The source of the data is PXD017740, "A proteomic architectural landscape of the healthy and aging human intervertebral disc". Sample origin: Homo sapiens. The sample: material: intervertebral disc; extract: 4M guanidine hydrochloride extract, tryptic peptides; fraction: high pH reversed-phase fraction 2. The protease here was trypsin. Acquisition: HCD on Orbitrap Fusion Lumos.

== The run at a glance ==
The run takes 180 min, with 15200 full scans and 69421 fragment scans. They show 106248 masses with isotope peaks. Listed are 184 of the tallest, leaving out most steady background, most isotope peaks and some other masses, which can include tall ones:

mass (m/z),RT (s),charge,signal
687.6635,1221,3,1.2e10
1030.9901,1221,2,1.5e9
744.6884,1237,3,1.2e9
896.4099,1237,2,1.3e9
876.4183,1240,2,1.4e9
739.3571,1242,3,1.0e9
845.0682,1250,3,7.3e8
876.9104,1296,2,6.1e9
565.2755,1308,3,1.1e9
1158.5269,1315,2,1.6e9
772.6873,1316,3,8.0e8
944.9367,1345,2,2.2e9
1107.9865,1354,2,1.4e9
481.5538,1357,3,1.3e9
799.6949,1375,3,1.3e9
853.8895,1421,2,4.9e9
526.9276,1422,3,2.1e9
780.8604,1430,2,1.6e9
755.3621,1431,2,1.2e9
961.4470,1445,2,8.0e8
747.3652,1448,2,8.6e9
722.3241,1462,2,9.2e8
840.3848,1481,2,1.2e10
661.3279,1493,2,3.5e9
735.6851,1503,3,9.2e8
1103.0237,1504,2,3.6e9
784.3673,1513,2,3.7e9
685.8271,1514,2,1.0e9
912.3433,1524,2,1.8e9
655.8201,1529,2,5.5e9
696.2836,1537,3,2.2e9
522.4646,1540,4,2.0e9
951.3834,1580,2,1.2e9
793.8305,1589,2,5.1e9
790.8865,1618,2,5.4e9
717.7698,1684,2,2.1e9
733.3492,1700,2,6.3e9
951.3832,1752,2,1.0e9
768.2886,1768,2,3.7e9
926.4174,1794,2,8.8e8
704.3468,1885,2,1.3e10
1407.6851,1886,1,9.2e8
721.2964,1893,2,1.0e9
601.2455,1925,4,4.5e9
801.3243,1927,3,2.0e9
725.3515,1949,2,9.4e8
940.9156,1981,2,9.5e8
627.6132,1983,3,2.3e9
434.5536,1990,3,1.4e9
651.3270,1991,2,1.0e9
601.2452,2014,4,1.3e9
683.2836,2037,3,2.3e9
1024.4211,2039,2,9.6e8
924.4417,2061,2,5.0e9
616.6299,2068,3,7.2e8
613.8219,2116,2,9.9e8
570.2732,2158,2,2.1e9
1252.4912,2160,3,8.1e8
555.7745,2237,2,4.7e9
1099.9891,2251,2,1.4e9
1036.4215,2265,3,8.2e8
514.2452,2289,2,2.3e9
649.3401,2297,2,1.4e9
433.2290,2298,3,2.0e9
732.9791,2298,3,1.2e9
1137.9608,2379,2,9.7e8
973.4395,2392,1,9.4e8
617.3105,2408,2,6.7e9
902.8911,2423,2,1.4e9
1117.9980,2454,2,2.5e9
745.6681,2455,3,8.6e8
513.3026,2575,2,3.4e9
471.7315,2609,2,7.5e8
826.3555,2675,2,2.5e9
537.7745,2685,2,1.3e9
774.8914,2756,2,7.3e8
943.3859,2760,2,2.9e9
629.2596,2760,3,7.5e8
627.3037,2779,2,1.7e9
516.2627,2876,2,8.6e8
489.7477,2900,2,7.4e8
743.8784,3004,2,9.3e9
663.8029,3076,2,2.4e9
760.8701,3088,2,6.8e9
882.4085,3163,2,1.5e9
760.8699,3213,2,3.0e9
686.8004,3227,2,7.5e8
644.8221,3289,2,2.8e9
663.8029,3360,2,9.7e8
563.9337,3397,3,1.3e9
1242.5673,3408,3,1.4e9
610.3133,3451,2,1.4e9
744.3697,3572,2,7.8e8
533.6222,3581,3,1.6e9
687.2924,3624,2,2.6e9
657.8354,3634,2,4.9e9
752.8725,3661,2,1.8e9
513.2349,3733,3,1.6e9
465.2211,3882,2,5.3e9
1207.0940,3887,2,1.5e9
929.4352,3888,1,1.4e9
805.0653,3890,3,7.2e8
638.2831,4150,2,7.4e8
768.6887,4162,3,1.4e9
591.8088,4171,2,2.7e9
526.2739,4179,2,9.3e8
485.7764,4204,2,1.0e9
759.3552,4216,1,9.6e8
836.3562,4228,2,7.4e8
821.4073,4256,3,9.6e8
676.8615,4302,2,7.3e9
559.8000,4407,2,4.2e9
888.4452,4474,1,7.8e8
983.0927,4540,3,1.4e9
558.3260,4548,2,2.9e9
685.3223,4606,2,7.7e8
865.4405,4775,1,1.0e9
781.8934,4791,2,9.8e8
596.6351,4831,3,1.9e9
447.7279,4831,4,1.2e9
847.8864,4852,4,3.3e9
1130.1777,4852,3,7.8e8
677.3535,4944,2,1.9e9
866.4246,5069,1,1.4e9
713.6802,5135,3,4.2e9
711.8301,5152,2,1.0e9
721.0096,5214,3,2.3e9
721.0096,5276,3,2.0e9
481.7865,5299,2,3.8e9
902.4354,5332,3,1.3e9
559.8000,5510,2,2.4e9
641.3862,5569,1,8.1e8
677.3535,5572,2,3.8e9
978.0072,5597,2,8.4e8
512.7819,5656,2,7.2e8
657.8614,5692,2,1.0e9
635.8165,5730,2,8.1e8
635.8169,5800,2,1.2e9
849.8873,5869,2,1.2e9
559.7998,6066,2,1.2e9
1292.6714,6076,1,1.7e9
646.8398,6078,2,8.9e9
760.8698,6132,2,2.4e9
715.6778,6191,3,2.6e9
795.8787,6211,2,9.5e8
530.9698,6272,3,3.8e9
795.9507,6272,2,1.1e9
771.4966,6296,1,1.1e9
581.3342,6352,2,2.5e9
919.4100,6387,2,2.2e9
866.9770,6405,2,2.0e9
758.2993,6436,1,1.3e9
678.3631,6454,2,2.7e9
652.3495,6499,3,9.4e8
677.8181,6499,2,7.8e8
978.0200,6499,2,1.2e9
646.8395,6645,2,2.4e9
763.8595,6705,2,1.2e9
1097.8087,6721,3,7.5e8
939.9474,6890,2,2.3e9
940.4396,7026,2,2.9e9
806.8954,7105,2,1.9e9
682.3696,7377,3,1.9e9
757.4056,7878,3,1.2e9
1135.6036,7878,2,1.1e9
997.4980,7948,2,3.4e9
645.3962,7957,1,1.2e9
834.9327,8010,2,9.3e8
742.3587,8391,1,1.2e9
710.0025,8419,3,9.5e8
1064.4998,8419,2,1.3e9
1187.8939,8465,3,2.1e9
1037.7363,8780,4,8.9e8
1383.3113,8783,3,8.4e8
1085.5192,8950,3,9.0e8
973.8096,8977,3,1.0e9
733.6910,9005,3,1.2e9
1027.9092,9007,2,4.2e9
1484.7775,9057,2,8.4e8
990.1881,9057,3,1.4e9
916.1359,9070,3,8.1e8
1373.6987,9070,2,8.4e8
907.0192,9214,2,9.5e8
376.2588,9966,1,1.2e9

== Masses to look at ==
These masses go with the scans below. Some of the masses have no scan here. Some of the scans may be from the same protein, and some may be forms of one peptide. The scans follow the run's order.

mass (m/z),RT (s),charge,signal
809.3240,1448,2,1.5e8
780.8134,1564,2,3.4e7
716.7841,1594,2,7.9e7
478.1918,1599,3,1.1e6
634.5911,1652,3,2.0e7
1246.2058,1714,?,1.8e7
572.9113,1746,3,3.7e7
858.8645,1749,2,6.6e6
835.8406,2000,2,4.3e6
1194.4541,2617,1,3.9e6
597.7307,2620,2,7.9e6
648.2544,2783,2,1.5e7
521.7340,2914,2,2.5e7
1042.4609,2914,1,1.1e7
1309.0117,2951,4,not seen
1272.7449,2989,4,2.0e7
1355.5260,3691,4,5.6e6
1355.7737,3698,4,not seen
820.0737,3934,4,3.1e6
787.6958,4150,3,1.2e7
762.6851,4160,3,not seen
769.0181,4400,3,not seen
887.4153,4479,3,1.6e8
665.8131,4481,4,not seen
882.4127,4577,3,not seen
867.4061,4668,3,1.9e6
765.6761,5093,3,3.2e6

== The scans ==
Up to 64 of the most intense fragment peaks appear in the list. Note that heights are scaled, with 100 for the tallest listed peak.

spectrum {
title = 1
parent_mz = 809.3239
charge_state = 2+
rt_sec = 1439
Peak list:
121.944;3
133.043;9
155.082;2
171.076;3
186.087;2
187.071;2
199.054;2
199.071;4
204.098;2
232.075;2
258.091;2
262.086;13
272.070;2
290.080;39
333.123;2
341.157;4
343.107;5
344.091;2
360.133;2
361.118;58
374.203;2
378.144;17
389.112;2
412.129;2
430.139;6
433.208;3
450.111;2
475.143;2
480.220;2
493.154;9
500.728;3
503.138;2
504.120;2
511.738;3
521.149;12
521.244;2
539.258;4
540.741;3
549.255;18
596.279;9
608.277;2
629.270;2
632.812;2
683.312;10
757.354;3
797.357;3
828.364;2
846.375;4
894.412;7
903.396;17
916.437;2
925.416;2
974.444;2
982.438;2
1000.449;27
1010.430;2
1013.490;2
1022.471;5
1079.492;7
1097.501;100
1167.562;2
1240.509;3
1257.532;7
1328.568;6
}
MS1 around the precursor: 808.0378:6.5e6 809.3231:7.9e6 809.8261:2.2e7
Best hit: C[+57.0215]EAC[+57.0215]PPGYSGPTHQG
Estimated confidence: 0.99
Peak annotations:
  133.043 a_1
  155.082 internal PG
  186.087 y_2-H2O
  187.071 y_2-NH3
  204.098 y_2
  232.075 internal AC[+57.0215]
  258.091 internal C[+57.0215]P
  262.086 a_2
  272.070 b_2-H2O
  290.080 b_2
  333.123 a_3
  341.157 y_3
  343.107 b_3-H2O
  361.118 b_3
  493.154 a_4
  500.728 y_10^2
  503.138 b_4-H2O
  521.149 b_4
  521.244 y_5-H2O
  539.258 y_5
  540.741 y_11-NH3^2
  549.255 y_11^2
  596.279 y_6
  629.270 y_12^2
  683.312 y_7
  828.364 y_8-H2O
  846.375 y_8
  903.396 y_9
  982.438 y_10-H2O
  1000.449 y_10
  1079.492 y_11-H2O
  1097.501 y_11
  1240.509 y_12-NH3
  1257.532 y_12
  1328.568 y_13

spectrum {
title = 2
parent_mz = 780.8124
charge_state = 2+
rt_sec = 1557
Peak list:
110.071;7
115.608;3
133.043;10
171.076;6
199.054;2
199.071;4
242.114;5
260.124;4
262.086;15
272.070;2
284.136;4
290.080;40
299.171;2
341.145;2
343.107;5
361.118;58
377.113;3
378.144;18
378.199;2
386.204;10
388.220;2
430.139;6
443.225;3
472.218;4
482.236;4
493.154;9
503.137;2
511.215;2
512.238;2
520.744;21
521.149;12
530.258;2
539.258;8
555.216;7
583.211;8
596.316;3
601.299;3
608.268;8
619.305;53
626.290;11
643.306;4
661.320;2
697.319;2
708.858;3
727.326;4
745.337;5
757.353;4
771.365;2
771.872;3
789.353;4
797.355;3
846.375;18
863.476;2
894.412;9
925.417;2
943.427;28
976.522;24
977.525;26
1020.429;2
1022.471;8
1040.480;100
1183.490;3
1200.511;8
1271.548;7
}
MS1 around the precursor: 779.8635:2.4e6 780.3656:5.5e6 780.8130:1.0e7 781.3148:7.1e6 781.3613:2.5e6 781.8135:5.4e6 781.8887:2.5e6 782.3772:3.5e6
Relative to scan 1, this peptide measures about 57.02 Da lighter. The peaks in common include that scan's b_2, b_3 and b_4. Moved by the same mass: that scan's y_3 to 284.136 (y_2 here), y_5 to 482.236 (y_4 here), y_6 to 539.258 (y_5 here), y_7 to 626.290 (y_6 here), y_8 to 789.353 (y_7 here).
Best hit: C[+57.0215]EAC[+57.0215]PPGYSGPTHQ
Estimated confidence: 0.99
Peak annotations:
  110.071 Imm-H
  133.043 a_1
  242.114 internal SGP
  262.086 a_2
  272.070 b_2-H2O
  284.136 y_2
  290.080 b_2
  343.107 b_3-H2O
  361.118 b_3
  472.218 y_9^2
  482.236 y_4
  493.154 a_4
  503.137 b_4-H2O
  520.744 y_10^2
  521.149 b_4
  539.258 y_5
  626.290 y_6
  789.353 y_7
  846.375 y_8
  925.417 y_9-H2O
  943.427 y_9
  1022.471 y_10-H2O
  1040.480 y_10
  1183.490 y_11-NH3
  1200.511 y_11
  1271.548 y_12

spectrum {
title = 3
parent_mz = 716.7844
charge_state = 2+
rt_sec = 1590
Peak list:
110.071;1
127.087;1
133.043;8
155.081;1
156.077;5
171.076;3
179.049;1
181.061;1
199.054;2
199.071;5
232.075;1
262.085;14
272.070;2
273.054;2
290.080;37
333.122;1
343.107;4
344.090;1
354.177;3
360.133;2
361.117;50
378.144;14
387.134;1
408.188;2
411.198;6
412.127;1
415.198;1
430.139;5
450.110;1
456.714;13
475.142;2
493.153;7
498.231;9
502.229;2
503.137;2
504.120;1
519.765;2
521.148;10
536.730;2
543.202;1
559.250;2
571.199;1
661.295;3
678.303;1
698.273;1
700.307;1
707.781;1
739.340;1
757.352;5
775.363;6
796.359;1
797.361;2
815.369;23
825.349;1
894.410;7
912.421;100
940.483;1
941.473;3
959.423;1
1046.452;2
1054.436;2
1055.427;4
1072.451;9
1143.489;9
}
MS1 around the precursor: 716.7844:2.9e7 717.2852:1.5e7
Compared with scan 2, the neutral mass is about 128.06 Da lighter. Shared peaks include that scan's b_2, b_3 and b_4. Moved by the same mass: scan 2's y_2 to 156.077 (y_1 here), y_4 to 354.177 (y_3 here), y_5 to 411.198 (y_4 here), y_6 to 498.231 (y_5 here), y_7 to 661.295 (y_6 here).
Best hit: C[+57.0215]EAC[+57.0215]PPGYSGPTH
Estimated confidence: 0.99
Peak annotations:
  110.071 Imm-H
  127.087 internal PG-CO
  133.043 a_1
  155.081 internal PG
  156.077 y_1
  232.075 internal AC[+57.0215]
  262.085 a_2
  272.070 b_2-H2O
  290.080 b_2
  333.122 a_3
  343.107 b_3-H2O
  354.177 y_3
  361.117 b_3
  408.188 y_8^2
  411.198 y_4
  415.198 internal PPGY
  456.714 y_9^2
  493.153 a_4
  498.231 y_5
  502.229 internal PPGYS
  503.137 b_4-H2O
  521.148 b_4
  536.730 y_10^2
  559.250 internal PPGYSG
  661.295 y_6
  700.307 y_7-H2O
  707.781 prec-H2O^2
  797.361 y_8-H2O
  815.369 y_8
  894.410 y_9-H2O
  912.421 y_9
  1054.436 y_10-H2O
  1072.451 y_10
  1143.489 y_11

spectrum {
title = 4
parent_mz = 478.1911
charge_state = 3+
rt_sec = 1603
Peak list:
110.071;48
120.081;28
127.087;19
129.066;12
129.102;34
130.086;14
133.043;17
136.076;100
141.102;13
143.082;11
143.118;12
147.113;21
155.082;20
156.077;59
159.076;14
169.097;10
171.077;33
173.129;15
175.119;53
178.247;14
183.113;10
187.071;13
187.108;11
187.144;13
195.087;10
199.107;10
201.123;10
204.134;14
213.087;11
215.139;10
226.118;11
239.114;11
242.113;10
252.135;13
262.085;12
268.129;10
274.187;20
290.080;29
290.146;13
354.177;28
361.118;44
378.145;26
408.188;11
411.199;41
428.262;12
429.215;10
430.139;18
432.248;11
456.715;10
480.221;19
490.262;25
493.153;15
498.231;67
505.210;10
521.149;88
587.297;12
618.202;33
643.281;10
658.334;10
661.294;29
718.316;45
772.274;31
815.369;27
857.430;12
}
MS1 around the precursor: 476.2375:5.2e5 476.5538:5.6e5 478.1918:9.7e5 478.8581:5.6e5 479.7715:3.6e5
The same neutral mass as scan 3, in a different charge state and at about the same time. The peaks in common include that scan's y_1, y_3, y_4, y_5, y_6, y_8, y_8^2 and y_9^2.
Best hit: C[+57.0215]EAC[+57.0215]PPGYSGPTH
Estimated confidence: 0.99
Peak annotations:
  110.071 Imm-H
  127.087 internal PG-CO
  129.066 y_2^2
  133.043 a_1
  136.076 Imm-Y
  155.082 internal PG
  156.077 y_1
  199.107 internal PT
  239.114 y_2-H2O
  242.113 internal SGP
  252.135 internal PPG
  262.085 a_2
  290.080 b_2
  354.177 y_3
  361.118 b_3
  408.188 y_8^2
  411.199 y_4
  456.715 y_9^2
  480.221 y_5-H2O
  493.153 a_4
  498.231 y_5
  521.149 b_4
  618.202 b_5
  643.281 y_6-H2O
  661.294 y_6
  718.316 y_7
  772.274 b_7
  815.369 y_8

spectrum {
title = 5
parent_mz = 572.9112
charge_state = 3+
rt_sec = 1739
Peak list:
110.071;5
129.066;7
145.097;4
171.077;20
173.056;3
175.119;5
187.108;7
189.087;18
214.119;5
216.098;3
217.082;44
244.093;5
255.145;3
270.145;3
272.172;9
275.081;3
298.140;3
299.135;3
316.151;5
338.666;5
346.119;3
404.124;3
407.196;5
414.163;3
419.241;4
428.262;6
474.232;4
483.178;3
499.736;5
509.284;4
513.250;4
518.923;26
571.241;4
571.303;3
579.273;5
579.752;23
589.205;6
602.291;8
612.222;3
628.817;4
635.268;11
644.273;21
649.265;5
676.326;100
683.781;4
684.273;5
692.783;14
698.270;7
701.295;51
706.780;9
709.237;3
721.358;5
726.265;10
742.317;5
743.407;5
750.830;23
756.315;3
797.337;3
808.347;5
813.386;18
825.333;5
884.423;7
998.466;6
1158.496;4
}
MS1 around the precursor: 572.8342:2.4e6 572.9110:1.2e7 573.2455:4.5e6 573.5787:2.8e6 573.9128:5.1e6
Best hit: TDVNEC[+57.0215]NAHPC[+57.0215]FPR
Estimated confidence: 0.99
Peak annotations:
  110.071 Imm-H
  175.119 y_1
  189.087 a_2
  214.119 internal VN
  216.098 internal NE-CO
  217.082 b_2
  244.093 internal NE
  255.145 y_2-NH3
  272.172 y_2
  275.081 internal C[+57.0215]N
  298.140 b_3-H2O
  316.151 b_3
  338.666 y_5^2
  346.119 internal C[+57.0215]NA
  404.124 internal NEC[+57.0215]
  407.196 y_6^2
  419.241 y_3
  483.178 internal C[+57.0215]NAH
  499.736 y_8^2
  571.241 y_9-NH3^2
  579.273 y_4
  579.752 y_9^2
  635.268 y_10-H2O^2
  644.273 y_10^2
  676.326 y_5
  692.783 y_11-NH3^2
  701.295 y_11^2
  742.317 y_12-NH3^2
  750.830 y_12^2
  808.347 y_13^2
  813.386 y_6
  884.423 y_7
  998.466 y_8
  1158.496 y_9

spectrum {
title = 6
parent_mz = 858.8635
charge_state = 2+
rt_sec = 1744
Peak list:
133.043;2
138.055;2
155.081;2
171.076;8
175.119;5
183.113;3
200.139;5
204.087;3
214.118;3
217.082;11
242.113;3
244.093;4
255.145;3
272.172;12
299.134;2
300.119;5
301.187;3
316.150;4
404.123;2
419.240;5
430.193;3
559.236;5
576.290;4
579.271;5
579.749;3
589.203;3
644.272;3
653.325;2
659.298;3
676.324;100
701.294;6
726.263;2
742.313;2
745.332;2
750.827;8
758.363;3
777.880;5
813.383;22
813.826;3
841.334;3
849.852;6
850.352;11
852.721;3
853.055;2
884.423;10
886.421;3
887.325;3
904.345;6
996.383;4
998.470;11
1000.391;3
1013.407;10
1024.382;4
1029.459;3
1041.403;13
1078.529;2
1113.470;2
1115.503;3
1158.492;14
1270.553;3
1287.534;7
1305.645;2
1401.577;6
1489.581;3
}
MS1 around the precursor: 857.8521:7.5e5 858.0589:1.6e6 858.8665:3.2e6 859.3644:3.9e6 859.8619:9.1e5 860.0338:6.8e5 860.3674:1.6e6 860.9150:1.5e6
Same neutral mass as scan 5, at another charge and at about the same time. Shared peaks include that scan's y_6, y_7, y_8, y_9, y_9^2, y_10^2, y_11^2 and y_12^2.
Best hit: TDVNEC[+57.0215]NAHPC[+57.0215]FPR
Estimated confidence: 0.99
Peak annotations:
  133.043 Imm-C(cam)
  175.119 y_1
  214.118 internal VN
  217.082 b_2
  244.093 internal NE
  255.145 y_2-NH3
  272.172 y_2
  316.150 b_3
  404.123 internal NEC[+57.0215]
  419.240 y_3
  430.193 b_4
  559.236 b_5
  579.271 y_4
  579.749 y_9^2
  644.272 y_10^2
  659.298 y_5-NH3
  676.324 y_5
  701.294 y_11^2
  742.313 y_12-NH3^2
  750.827 y_12^2
  813.383 y_6
  849.852 prec-H2O^2
  850.352 prec-NH3^2
  884.423 y_7
  887.325 b_8-NH3
  904.345 b_8
  998.470 y_8
  1013.407 a_9
  1024.382 b_9-NH3
  1041.403 b_9
  1158.492 y_9
  1287.534 y_10
  1401.577 y_11

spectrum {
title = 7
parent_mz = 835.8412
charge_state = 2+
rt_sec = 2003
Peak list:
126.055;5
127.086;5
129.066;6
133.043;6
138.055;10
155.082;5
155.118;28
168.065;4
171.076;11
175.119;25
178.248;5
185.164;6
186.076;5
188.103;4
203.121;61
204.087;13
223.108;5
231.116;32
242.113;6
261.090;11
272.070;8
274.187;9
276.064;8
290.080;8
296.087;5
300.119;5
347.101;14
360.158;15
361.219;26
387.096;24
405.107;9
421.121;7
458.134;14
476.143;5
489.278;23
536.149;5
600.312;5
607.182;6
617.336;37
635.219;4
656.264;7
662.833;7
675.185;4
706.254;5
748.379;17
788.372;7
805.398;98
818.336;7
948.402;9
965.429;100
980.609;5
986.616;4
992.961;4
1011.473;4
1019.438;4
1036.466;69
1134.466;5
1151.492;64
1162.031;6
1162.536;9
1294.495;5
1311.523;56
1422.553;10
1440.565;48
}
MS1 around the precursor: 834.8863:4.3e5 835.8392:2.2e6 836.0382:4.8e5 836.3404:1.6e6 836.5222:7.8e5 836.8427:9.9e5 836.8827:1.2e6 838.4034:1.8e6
Best hit: VMEC[+57.0215]DAC[+57.0215]GMQQSVR
Estimated confidence: 0.99
Peak annotations:
  133.043 Imm-C(cam)
  175.119 y_1
  203.121 a_2
  231.116 b_2
  261.090 internal ME
  272.070 internal EC[+57.0215]-H2O
  274.187 y_2
  276.064 internal C[+57.0215]D
  290.080 internal EC[+57.0215]
  347.101 internal C[+57.0215]DA
  360.158 b_3
  361.219 y_3
  387.096 internal EC[+57.0215]D-H2O
  405.107 internal EC[+57.0215]D
  421.121 internal MEC[+57.0215]
  476.143 internal EC[+57.0215]DA
  489.278 y_4
  536.149 internal MEC[+57.0215]D
  600.312 y_5-NH3
  617.336 y_5
  635.219 b_5
  656.264 y_11^2
  706.254 b_6
  748.379 y_6
  788.372 y_7-NH3
  805.398 y_7
  948.402 y_8-NH3
  965.429 y_8
  1019.438 y_9-NH3
  1036.466 y_9
  1134.466 y_10-NH3
  1151.492 y_10
  1294.495 y_11-NH3
  1311.523 y_11
  1422.553 y_12-H2O
  1440.565 y_12

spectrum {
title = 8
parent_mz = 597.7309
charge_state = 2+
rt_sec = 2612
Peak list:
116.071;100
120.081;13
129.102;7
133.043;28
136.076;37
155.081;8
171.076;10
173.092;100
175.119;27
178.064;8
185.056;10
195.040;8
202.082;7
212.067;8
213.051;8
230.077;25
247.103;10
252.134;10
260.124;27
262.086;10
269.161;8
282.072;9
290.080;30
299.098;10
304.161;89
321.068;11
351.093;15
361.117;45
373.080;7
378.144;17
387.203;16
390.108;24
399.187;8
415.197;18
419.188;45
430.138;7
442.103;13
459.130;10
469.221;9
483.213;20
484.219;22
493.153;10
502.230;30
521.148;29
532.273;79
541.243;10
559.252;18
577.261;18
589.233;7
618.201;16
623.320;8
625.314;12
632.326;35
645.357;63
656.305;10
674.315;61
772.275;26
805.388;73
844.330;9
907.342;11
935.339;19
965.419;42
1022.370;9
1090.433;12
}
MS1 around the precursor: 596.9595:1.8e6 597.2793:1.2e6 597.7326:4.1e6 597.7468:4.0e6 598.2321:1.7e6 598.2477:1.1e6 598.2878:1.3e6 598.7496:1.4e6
Relative to scan 4, this peptide measures about 238.10 Da lighter. The peaks in common include that scan's b_2, b_3, b_4, b_5 and b_7. Shifted by that mass: that scan's y_3 to 116.071 (y_1 here), y_4 to 173.092 (y_2 here), y_5 to 260.124 (y_3 here), y_8 to 577.261 (y_6 here).
Best hit: C[+57.0215]EAC[+57.0215]PPGYSGP
Estimated confidence: 0.99
Peak annotations:
  116.071 y_1
  133.043 a_1
  136.076 Imm-Y
  155.081 y_2-H2O
  173.092 y_2
  252.134 internal PPG
  260.124 y_3
  262.086 a_2
  290.080 b_2
  361.117 b_3
  415.197 internal PPGY
  493.153 a_4
  502.230 internal PPGYS
  521.148 b_4
  559.252 y_6-H2O
  577.261 y_6
  618.201 b_5
  656.305 y_7-H2O
  674.315 y_7
  772.275 b_7
  907.342 a_8
  935.339 b_8
  1022.370 b_9

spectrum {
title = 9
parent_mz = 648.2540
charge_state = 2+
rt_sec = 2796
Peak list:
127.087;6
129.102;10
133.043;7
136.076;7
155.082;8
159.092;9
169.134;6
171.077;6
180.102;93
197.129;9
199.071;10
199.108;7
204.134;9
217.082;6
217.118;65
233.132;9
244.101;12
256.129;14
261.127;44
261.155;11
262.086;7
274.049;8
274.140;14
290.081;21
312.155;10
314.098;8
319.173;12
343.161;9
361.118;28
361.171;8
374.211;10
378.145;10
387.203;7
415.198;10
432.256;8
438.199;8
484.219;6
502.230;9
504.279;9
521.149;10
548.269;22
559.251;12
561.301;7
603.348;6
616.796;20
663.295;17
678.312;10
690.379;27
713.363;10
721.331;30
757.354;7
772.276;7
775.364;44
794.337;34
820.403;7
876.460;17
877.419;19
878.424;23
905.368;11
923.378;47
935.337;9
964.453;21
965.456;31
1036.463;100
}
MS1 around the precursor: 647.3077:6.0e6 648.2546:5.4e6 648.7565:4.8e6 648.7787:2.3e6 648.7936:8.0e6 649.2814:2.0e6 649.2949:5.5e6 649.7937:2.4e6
Relative to scan 8, this peptide measures about 101.05 Da heavier. The peaks in common include scan 8's b_2, b_3, b_4, b_7 and b_8. Moved by the same mass: that scan's y_1 to 217.118 (y_2 here), y_2 to 274.140 (y_3 here), y_3 to 361.171 (y_4 here), y_6 to 678.312 (y_7 here), y_7 to 775.364 (y_8 here).
Best hit: C[+57.0215]EAC[+57.0215]PPGYSGPT
Estimated confidence: 0.99
Peak annotations:
  133.043 a_1
  136.076 Imm-Y
  199.108 y_2-H2O
  217.118 y_2
  256.129 y_3-H2O
  262.086 a_2
  274.140 y_3
  290.081 b_2
  343.161 y_4-H2O
  361.118 b_3
  361.171 y_4
  415.198 internal PPGY
  502.230 internal PPGYS
  521.149 b_4
  559.251 internal PPGYSG
  678.312 y_7
  757.354 y_8-H2O
  772.276 b_7
  775.364 y_8
  935.337 b_8

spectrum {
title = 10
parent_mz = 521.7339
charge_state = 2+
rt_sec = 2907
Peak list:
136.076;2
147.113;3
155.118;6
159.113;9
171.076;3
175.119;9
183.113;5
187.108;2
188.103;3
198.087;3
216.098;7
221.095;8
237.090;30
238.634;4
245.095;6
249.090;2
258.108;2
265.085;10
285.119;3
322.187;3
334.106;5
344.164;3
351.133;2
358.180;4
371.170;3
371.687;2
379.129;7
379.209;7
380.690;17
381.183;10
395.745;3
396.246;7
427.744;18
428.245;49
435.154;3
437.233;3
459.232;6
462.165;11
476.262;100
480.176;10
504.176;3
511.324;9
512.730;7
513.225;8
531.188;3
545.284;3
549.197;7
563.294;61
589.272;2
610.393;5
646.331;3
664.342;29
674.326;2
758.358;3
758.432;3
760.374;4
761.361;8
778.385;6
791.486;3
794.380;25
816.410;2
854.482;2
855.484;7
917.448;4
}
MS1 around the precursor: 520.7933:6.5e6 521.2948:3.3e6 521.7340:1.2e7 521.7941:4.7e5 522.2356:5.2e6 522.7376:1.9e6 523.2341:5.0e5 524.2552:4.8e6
Best hit: C[+47.9847]INTSPGFR
Estimated confidence: 0.85
Peak annotations:
  175.119 y_1
  188.103 internal NT-CO
  198.087 internal NT-H2O
  216.098 internal NT
  237.090 a_2
  238.634 y_4^2
  265.085 b_2
  322.187 y_2
  351.133 a_3
  379.129 b_3
  379.209 y_3
  380.690 y_7-H2O^2
  381.183 y_7-NH3^2
  437.233 y_8-H2O^2
  459.232 y_4-NH3
  462.165 b_4-H2O
  476.262 y_4
  480.176 b_4
  512.730 prec-H2O^2
  513.225 prec-NH3^2
  545.284 y_5-H2O
  549.197 b_5-H2O
  563.294 y_5
  646.331 y_6-H2O
  664.342 y_6
  760.374 y_7-H2O
  761.361 y_7-NH3
  778.385 y_7

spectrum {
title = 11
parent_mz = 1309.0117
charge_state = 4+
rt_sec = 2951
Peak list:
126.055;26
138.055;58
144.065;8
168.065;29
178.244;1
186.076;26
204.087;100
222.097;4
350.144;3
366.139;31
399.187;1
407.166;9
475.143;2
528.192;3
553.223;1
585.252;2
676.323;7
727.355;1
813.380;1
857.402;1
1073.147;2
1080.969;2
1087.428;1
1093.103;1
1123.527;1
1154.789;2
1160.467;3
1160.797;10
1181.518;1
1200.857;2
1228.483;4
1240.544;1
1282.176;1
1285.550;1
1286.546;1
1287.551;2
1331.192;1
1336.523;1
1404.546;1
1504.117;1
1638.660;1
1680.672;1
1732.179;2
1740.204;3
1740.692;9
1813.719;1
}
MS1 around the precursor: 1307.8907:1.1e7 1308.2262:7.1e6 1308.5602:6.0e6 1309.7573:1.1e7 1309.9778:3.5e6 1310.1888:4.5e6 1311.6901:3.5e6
Best hit: unknown

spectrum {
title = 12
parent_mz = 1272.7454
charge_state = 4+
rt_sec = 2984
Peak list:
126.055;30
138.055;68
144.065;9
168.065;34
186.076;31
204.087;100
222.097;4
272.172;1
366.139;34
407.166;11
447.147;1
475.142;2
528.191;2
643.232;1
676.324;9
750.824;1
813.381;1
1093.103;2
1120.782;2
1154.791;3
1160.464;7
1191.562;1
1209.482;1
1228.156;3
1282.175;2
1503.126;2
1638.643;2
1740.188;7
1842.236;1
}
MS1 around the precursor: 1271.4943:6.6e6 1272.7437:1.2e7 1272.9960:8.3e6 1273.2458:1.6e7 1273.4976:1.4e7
Best hit: C[+57.0215]GPC[+57.0215]PAGFTGNGSHC[+57.0215]TDVNEC[+57.0215]NAHPC[+57.0215]FPR, glycosylated (about 1810 Da of glycan, composition uncertain), taking the precursor as the M+2 isotope peak
Estimated confidence: 0.90
Peak annotations:
  138.055 ox HexNAc fragment
  144.065 ox HexNAc fragment
  168.065 ox HexNAc-2H2O
  186.076 ox HexNAc-H2O
  204.087 ox HexNAc
  272.172 y_2
  366.139 ox HexHexNAc
  447.147 a_4
  475.142 b_4
  528.191 ox Hex2HexNAc
  643.232 b_6
  676.324 y_5
  750.824 y_12^2
  813.381 y_6
  1160.464 Y1^3
  1228.156 Y2^3
  1282.175 Y3^3
  1638.643 Y0^2
  1740.188 Y1^2

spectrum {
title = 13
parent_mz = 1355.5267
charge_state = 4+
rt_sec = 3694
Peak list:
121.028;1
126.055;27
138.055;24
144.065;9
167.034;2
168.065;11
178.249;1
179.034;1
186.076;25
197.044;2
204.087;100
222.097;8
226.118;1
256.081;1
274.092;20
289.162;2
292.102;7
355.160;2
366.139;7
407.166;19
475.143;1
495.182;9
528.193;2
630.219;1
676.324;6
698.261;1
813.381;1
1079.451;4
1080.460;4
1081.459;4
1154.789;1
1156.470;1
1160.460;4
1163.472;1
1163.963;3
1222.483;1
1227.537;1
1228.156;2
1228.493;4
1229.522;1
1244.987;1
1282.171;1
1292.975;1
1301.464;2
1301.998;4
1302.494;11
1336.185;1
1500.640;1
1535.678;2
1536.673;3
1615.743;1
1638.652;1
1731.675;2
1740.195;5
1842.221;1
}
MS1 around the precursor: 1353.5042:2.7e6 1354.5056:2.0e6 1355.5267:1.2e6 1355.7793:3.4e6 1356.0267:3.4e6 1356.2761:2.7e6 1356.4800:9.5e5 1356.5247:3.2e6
Best hit: unidentified

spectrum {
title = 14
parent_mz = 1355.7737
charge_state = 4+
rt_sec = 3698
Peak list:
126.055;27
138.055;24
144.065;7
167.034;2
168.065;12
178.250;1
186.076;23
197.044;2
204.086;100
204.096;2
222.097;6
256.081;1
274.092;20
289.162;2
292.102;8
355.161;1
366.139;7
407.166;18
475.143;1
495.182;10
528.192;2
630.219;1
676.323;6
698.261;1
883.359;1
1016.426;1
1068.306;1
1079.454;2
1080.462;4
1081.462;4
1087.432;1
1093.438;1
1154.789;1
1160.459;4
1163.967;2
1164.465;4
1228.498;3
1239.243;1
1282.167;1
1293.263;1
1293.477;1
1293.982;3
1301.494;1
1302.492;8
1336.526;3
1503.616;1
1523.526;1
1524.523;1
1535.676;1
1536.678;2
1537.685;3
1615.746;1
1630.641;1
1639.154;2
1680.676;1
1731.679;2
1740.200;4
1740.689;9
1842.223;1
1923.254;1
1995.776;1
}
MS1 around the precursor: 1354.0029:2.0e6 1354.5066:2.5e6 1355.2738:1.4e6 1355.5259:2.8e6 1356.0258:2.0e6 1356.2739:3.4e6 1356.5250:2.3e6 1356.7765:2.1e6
Best hit: no confident match

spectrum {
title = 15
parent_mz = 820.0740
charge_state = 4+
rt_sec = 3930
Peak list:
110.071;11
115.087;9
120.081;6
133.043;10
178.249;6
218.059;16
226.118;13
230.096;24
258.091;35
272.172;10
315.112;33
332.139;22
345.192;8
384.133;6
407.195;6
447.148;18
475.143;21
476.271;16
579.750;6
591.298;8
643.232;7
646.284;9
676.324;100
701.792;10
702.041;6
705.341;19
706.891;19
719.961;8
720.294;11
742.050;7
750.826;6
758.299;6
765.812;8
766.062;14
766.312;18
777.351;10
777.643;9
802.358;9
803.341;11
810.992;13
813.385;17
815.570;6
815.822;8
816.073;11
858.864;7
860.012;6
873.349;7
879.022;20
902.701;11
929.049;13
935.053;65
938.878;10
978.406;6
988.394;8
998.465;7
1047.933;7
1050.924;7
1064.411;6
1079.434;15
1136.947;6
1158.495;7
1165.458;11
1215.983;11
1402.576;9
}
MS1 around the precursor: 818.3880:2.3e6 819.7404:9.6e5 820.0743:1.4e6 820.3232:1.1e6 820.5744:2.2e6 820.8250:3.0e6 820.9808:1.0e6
Relative to scan 6, this peptide measures about 1560.55 Da heavier. The peaks in common include scan 6's y_2, y_5, y_6, y_8, y_9, y_9^2 and y_12^2.
Best hit: C[+57.0215]GPC[+57.0215]PAGFTGN[+0.9840]GSHC[+57.0215]TDVNEC[+57.0215]NAHPC[+57.0215]FPR
Estimated confidence: 0.98
Peak annotations:
  110.071 Imm-H
  120.081 Imm-F
  133.043 a_1
  218.059 b_2
  226.118 internal PAG
  230.096 internal PC[+57.0215]-CO
  258.091 internal PC[+57.0215]
  272.172 y_2
  315.112 b_3
  407.195 y_6^2
  447.148 a_4
  475.143 b_4
  579.750 y_9^2
  643.232 b_6
  676.324 y_5
  719.961 y_18^3
  720.294 y_18^3 M+1
  750.826 y_12^2
  758.299 y_19^3
  765.812 y_27^4
  766.062 y_27^4 M+1
  766.312 y_27^4 M+2
  810.992 y_21^3
  813.385 y_6
  815.570 prec-H2O^4
  815.822 prec-NH3^4
  816.073 prec-NH3^4 M+1
  858.864 y_14^2
  860.012 y_22^3
  879.022 y_23^3
  902.701 y_24^3
  935.053 y_25^3
  938.878 y_15^2
  988.394 y_26^3
  998.465 y_8
  1050.924 y_17^2
  1079.434 y_18^2
  1136.947 y_19^2
  1158.495 y_9
  1165.458 y_20^2
  1215.983 y_21^2

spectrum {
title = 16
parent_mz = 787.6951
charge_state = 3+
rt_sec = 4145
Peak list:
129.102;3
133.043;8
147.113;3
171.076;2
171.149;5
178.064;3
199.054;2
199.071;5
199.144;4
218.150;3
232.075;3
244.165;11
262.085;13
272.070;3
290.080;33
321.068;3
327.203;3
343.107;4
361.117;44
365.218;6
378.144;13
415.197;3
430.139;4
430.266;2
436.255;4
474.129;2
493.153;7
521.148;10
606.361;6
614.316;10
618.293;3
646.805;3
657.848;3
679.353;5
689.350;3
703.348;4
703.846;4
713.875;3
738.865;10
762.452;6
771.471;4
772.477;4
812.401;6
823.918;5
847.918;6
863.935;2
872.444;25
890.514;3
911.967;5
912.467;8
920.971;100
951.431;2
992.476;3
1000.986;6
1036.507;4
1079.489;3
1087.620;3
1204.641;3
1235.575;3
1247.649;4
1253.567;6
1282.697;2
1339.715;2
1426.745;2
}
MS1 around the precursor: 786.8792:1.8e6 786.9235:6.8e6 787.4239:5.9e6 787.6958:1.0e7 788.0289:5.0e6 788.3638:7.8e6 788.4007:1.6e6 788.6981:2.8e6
Against scan 1, this peptide measures about 743.43 Da heavier. Recurring here: scan 1's b_2, b_3 and b_4. Shifted by that mass, divided by the ion's charge: that scan's y_5 to 1282.697 (y_12 here), y_6 to 1339.715 (y_13 here), y_7 to 1426.745 (y_14 here), y_10^2 to 872.444 (y_17^2 here), y_11^2 to 920.971 (y_18^2 here).
Best hit: C[+57.0215]EAC[+57.0215]PPGYSGPTH[+57.0215]QGVGLAFAK
Estimated confidence: 0.70
Peak annotations:
  129.102 y_1-H2O
  133.043 a_1
  147.113 y_1
  218.150 y_2
  232.075 internal AC[+57.0215]
  262.085 a_2
  272.070 b_2-H2O
  290.080 b_2
  327.203 internal GVGL
  343.107 b_3-H2O
  361.117 b_3
  365.218 y_3
  415.197 internal PPGY
  436.255 y_4
  493.153 a_4
  521.148 b_4
  606.361 y_6
  713.875 y_14^2
  762.452 y_8
  823.918 y_16^2
  863.935 y_17-NH3^2
  872.444 y_17^2
  890.514 y_9
  911.967 y_18-H2O^2
  912.467 y_18-H2O^2 M+1
  920.971 y_18^2
  992.476 y_19-NH3^2
  1000.986 y_19^2
  1036.507 y_20^2
  1282.697 y_12
  1339.715 y_13
  1426.745 y_14

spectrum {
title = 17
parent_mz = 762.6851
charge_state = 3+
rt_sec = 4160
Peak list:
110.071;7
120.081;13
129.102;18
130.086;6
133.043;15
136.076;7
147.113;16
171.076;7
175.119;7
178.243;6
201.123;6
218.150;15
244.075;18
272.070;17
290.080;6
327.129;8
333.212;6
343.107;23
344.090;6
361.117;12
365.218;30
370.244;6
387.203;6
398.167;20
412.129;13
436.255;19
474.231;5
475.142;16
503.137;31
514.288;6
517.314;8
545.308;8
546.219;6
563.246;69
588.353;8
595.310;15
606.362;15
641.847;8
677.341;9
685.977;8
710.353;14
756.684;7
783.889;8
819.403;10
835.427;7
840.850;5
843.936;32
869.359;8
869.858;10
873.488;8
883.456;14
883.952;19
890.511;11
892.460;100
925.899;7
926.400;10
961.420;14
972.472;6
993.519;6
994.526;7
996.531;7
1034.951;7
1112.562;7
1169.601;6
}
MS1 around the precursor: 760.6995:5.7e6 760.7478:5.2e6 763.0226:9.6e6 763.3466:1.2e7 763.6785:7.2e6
Best hit: C[+57.0215]E[-18.0106]AC[+57.0215]PPGYSGPTHQGVGLAFAK
Estimated confidence: 0.85
Peak annotations:
  110.071 Imm-H
  120.081 Imm-F
  129.102 y_1-H2O
  130.086 y_1-NH3
  133.043 a_1
  136.076 Imm-Y
  147.113 y_1
  201.123 y_2-NH3
  218.150 y_2
  244.075 a_2
  272.070 b_2
  343.107 b_3
  365.218 y_3
  436.255 y_4
  475.142 a_4
  503.137 b_4
  514.288 y_10^2
  606.362 y_6
  641.847 y_13^2
  756.684 prec-H2O^3
  835.427 y_17-NH3^2
  840.850 b_16^2
  843.936 y_17^2
  869.359 b_17^2
  869.858 b_17^2 M+1
  873.488 y_9-NH3
  883.456 y_18-H2O^2
  883.952 y_18-NH3^2
  890.511 y_9
  892.460 y_18^2
  925.899 b_18^2
  926.400 b_18^2 M+1
  961.420 b_19^2
  972.472 y_19^2
  1034.951 b_20^2

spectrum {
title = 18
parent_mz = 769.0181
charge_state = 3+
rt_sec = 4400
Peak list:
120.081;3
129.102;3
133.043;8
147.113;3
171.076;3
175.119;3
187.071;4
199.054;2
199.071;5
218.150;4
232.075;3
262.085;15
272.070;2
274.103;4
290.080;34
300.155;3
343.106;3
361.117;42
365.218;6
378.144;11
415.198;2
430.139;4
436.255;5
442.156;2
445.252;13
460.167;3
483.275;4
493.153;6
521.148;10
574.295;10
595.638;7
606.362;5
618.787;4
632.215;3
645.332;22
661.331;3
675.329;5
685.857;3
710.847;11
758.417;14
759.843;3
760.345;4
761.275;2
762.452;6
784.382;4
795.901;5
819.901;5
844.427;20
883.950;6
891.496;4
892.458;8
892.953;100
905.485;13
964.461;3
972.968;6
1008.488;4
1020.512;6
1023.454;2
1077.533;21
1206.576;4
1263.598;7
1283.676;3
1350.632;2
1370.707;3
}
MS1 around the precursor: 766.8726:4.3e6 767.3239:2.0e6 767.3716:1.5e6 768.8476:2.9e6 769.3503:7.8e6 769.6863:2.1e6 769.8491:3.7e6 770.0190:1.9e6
Compared with scan 17, this peptide measures about 19.00 Da heavier. Shared peaks include scan 17's y_1, y_2, y_3, y_4 and y_6.
Best hit: C[+57.0215]EAC[+57.0215]PPGYSGPTHQ[+0.9840]GVGLAFAK
Estimated confidence: 0.99
Peak annotations:
  120.081 Imm-F
  129.102 y_1-H2O
  133.043 a_1
  147.113 y_1
  187.071 internal Q[+0.9840]G
  218.150 y_2
  232.075 internal AC[+57.0215]
  262.085 a_2
  272.070 b_2-H2O
  290.080 b_2
  343.106 b_3-H2O
  361.117 b_3
  365.218 y_3
  415.198 internal PPGY
  436.255 y_4
  493.153 a_4
  521.148 b_4
  606.362 y_6
  685.857 y_14^2
  762.452 y_8
  795.901 y_16^2
  844.427 y_17^2
  883.950 y_18-H2O^2
  891.496 y_9
  892.953 y_18^2
  964.461 y_19-NH3^2
  972.968 y_19^2
  1008.488 y_20^2
  1283.676 y_13
  1370.707 y_14

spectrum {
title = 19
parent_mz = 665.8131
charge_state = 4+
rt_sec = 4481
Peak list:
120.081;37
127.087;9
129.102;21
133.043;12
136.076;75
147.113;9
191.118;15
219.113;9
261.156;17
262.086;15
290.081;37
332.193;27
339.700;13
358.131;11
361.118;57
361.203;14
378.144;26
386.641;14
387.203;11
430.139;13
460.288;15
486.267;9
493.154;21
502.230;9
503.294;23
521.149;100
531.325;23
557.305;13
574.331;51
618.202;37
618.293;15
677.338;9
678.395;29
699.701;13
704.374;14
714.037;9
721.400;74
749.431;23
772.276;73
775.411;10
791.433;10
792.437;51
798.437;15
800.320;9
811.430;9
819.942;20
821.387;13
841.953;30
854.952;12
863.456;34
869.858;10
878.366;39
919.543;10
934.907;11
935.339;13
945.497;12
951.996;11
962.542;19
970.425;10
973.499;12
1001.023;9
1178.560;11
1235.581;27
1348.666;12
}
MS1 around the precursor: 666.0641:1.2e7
Relative to scan 1, the neutral mass is about 1042.59 Da heavier. Recurring here: scan 1's b_2, b_3 and b_4.
Best hit: C[+57.0215]EAC[+57.0215]PPGYSGPTHQGVGLAFAK[+43.0058]ANK
Estimated confidence: 0.90
Peak annotations:
  120.081 Imm-F
  129.102 y_1-H2O
  133.043 a_1
  136.076 Imm-Y
  147.113 y_1
  191.118 internal AF-CO
  219.113 internal AF
  261.156 y_2
  262.086 a_2
  290.081 b_2
  332.193 y_3
  361.118 b_3
  361.203 y_6^2
  486.267 y_4-NH3
  493.154 a_4
  502.230 internal PPGYS
  503.294 y_4
  521.149 b_4
  557.305 y_5-NH3
  574.331 y_5
  618.202 b_5
  704.374 y_6-NH3
  714.037 y_21^3
  721.400 y_6
  772.276 b_7
  775.411 y_7-NH3
  791.433 y_15^2
  792.437 y_7
  800.320 b_15^2
  811.430 y_16-NH3^2
  819.942 y_16^2
  863.456 y_17^2
  869.858 b_17-NH3^2
  878.366 b_17^2
  934.907 b_18^2
  935.339 b_8
  962.542 y_9
  970.425 b_19^2
  973.499 y_19^2

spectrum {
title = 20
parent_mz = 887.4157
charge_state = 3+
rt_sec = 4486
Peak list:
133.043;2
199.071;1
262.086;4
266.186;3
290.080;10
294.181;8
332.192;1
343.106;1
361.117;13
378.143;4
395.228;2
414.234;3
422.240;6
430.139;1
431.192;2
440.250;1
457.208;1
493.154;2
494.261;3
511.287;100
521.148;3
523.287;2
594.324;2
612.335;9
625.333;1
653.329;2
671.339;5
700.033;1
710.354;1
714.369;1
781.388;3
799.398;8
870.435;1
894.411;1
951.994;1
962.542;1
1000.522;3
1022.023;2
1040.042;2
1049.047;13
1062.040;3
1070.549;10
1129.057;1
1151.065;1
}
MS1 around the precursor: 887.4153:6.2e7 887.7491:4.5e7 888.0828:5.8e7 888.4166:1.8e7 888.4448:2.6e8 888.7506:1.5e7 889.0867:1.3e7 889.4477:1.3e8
Best hit: C[+57.0215]EAC[+57.0215]PPGYSGPTHQGVGLAFAK[+43.0058]ANK
Estimated confidence: 0.30
Peak annotations:
  133.043 a_1
  262.086 a_2
  290.080 b_2
  332.192 y_3
  343.106 b_3-H2O
  361.117 b_3
  493.154 a_4
  521.148 b_4
  962.542 y_9
  1022.023 y_20^2
  1062.040 y_21-NH3^2
  1070.549 y_21^2

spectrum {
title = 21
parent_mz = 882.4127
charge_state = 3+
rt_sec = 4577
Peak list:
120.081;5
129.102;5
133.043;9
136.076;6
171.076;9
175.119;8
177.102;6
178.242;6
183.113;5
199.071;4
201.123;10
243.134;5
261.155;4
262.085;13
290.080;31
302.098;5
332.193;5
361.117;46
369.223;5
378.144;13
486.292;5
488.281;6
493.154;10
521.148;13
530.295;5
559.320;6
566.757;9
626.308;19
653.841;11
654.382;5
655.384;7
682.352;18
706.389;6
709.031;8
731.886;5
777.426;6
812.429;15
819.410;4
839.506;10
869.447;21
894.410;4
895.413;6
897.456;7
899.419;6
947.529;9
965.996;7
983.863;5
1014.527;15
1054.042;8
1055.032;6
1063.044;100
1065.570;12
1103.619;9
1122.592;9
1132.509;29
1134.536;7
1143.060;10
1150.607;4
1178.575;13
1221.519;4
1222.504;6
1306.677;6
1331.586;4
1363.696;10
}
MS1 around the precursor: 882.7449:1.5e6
Relative to scan 19, this peptide measures about 15.01 Da lighter. The peaks in common include scan 19's b_2, b_3, b_4, y_2 and y_3. Shifted by that mass: that scan's y_4 to 488.281, y_5 to 559.320, y_6 to 706.389, y_7 to 777.426, y_9 to 947.529.
Best hit: C[+57.0215]EAC[+57.0215]PPGYSGPTHQGVGLAFAK[+27.9949]ANK
Estimated confidence: 0.90
Peak annotations:
  120.081 Imm-F
  129.102 y_1-H2O
  133.043 a_1
  136.076 Imm-Y
  261.155 y_2
  262.085 a_2
  290.080 b_2
  332.193 y_3
  361.117 b_3
  488.281 y_4
  493.154 a_4
  521.148 b_4
  559.320 y_5
  706.389 y_6
  777.426 y_7
  812.429 y_16^2
  947.529 y_9
  965.996 y_19^2
  1054.042 y_21-H2O^2
  1063.044 y_21^2
  1103.619 y_11
  1134.536 y_22-NH3^2
  1143.060 y_22^2
  1178.575 y_23^2

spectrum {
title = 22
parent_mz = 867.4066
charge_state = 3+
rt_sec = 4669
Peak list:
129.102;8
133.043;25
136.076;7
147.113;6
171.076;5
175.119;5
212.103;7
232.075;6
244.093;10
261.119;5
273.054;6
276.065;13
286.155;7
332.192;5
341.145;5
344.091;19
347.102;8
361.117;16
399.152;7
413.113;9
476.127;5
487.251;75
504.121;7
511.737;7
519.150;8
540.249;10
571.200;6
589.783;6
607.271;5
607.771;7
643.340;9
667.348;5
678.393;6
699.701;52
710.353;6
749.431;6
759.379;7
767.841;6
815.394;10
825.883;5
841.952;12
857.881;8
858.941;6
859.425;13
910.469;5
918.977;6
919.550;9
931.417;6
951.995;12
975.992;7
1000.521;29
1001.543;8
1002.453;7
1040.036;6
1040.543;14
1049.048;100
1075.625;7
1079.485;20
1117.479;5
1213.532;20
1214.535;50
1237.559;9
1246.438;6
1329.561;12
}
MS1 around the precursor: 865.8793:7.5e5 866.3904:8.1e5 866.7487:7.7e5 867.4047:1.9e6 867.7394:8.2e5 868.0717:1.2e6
Best hit: C[+39.9949]EAC[+57.0215]PPGYSGPTHQGVGLAFAKANK
Estimated confidence: 0.75
Peak annotations:
  129.102 y_1-H2O
  133.043 Imm-C(cam)
  136.076 Imm-Y
  147.113 y_1
  273.054 b_2
  332.192 y_3
  344.091 b_3
  361.117 internal EAC[+57.0215]
  476.127 a_4
  504.121 b_4
  678.393 y_6
  749.431 y_7
  841.952 y_17^2
  951.995 y_19^2
  1000.521 y_20^2
  1040.036 y_21-H2O^2
  1040.543 y_21-NH3^2
  1049.048 y_21^2
  1075.625 y_11

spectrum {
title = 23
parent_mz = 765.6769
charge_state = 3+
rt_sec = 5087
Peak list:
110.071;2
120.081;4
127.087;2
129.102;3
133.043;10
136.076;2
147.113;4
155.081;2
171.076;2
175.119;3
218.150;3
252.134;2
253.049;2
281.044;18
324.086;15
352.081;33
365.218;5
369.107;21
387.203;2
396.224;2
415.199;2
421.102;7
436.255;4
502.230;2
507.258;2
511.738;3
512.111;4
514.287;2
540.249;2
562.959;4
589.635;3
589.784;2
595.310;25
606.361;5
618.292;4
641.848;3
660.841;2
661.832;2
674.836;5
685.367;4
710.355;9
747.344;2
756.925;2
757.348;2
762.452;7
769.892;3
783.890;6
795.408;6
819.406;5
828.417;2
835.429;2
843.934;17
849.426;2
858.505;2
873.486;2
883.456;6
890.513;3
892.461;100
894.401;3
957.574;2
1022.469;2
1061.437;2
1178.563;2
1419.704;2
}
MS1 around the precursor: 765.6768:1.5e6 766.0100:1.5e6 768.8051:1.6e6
Compared with scan 17, the neutral mass is about 8.98 Da heavier. Recurring here: scan 17's y_3, y_4, y_6, y_9, y_10^2, y_13^2, y_17^2 and y_18^2. Moved by the same mass: that scan's b_2 to 281.044, b_3 to 352.081, b_4 to 512.111.
Best hit: C[+47.9847]EAC[+57.0215]PPGYSGPTHQGVGLAFAK
Estimated confidence: 0.90
Peak annotations:
  110.071 Imm-H
  120.081 Imm-F
  127.087 internal PG-CO
  129.102 y_1-H2O
  133.043 Imm-C(cam)
  136.076 Imm-Y
  147.113 y_1
  155.081 internal PG
  218.150 y_2
  252.134 internal PPG
  253.049 a_2
  281.044 b_2
  324.086 a_3
  352.081 b_3
  365.218 y_3
  415.199 internal PPGY
  436.255 y_4
  502.230 internal PPGYS
  512.111 b_4
  514.287 y_10^2
  606.361 y_6
  641.848 y_13^2
  685.367 y_14^2
  762.452 y_8
  795.408 y_16^2
  843.934 y_17^2
  873.486 y_9-NH3
  883.456 y_18-H2O^2
  890.513 y_9
  892.461 y_18^2

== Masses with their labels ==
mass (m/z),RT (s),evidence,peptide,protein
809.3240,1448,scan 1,C[+57.0215]EAC[+57.0215]PPGYSGPTHQG,COMP
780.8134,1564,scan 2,C[+57.0215]EAC[+57.0215]PPGYSGPTHQ,COMP
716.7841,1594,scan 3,C[+57.0215]EAC[+57.0215]PPGYSGPTH,COMP
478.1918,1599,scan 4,C[+57.0215]EAC[+57.0215]PPGYSGPTH,COMP
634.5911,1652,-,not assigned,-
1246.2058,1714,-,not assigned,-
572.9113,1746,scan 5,TDVNEC[+57.0215]NAHPC[+57.0215]FPR,COMP
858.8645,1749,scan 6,TDVNEC[+57.0215]NAHPC[+57.0215]FPR,COMP
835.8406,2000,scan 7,VMEC[+57.0215]DAC[+57.0215]GMQQSVR,COMP
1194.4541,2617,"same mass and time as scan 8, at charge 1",C[+57.0215]EAC[+57.0215]PPGYSGP,COMP
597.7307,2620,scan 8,C[+57.0215]EAC[+57.0215]PPGYSGP,COMP
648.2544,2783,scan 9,C[+57.0215]EAC[+57.0215]PPGYSGPT,COMP
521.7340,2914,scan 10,C[+47.9847]INTSPGFR,COMP
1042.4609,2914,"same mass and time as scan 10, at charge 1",C[+47.9847]INTSPGFR,COMP
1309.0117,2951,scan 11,not assigned,-
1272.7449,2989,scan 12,"C[+57.0215]GPC[+57.0215]PAGFTGNGSHC[+57.0215]TDVNEC[+57.0215]NAHPC[+57.0215]FPR, glycosylated (about 1810 Da of glycan, composition uncertain), taking the precursor as the M+2 isotope peak",COMP
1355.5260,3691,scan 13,not assigned,-
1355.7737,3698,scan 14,not assigned,-
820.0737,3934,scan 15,C[+57.0215]GPC[+57.0215]PAGFTGN[+0.9840]GSHC[+57.0215]TDVNEC[+57.0215]NAHPC[+57.0215]FPR,COMP
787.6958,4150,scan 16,C[+57.0215]EAC[+57.0215]PPGYSGPTH[+57.0215]QGVGLAFAK (uncertain),"COMP, if the peptide is right"
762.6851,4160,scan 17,C[+57.0215]E[-18.0106]AC[+57.0215]PPGYSGPTHQGVGLAFAK,COMP
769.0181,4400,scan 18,C[+57.0215]EAC[+57.0215]PPGYSGPTHQ[+0.9840]GVGLAFAK,COMP
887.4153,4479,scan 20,C[+57.0215]EAC[+57.0215]PPGYSGPTHQGVGLAFAK[+43.0058]ANK (only a guess),"COMP, if the peptide is right"
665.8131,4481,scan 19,C[+57.0215]EAC[+57.0215]PPGYSGPTHQGVGLAFAK[+43.0058]ANK,COMP
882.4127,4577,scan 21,C[+57.0215]EAC[+57.0215]PPGYSGPTHQGVGLAFAK[+27.9949]ANK,COMP
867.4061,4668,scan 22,C[+39.9949]EAC[+57.0215]PPGYSGPTHQGVGLAFAKANK (uncertain),"COMP, if the peptide is right"
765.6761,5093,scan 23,C[+47.9847]EAC[+57.0215]PPGYSGPTHQGVGLAFAK,COMP

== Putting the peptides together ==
- Scans 1, 2, 3, 4, 5, 6, 7, 8, 9, 10, 12, 15, 17, 18, 19, 21 and 23: 11 peptides of Cartilage oligomeric matrix protein (COMP, P49747). These scans cover residues 66-79, 111-139 and 142-175 of its 757 residues. Scans 16, 20 and 22 may belong here too.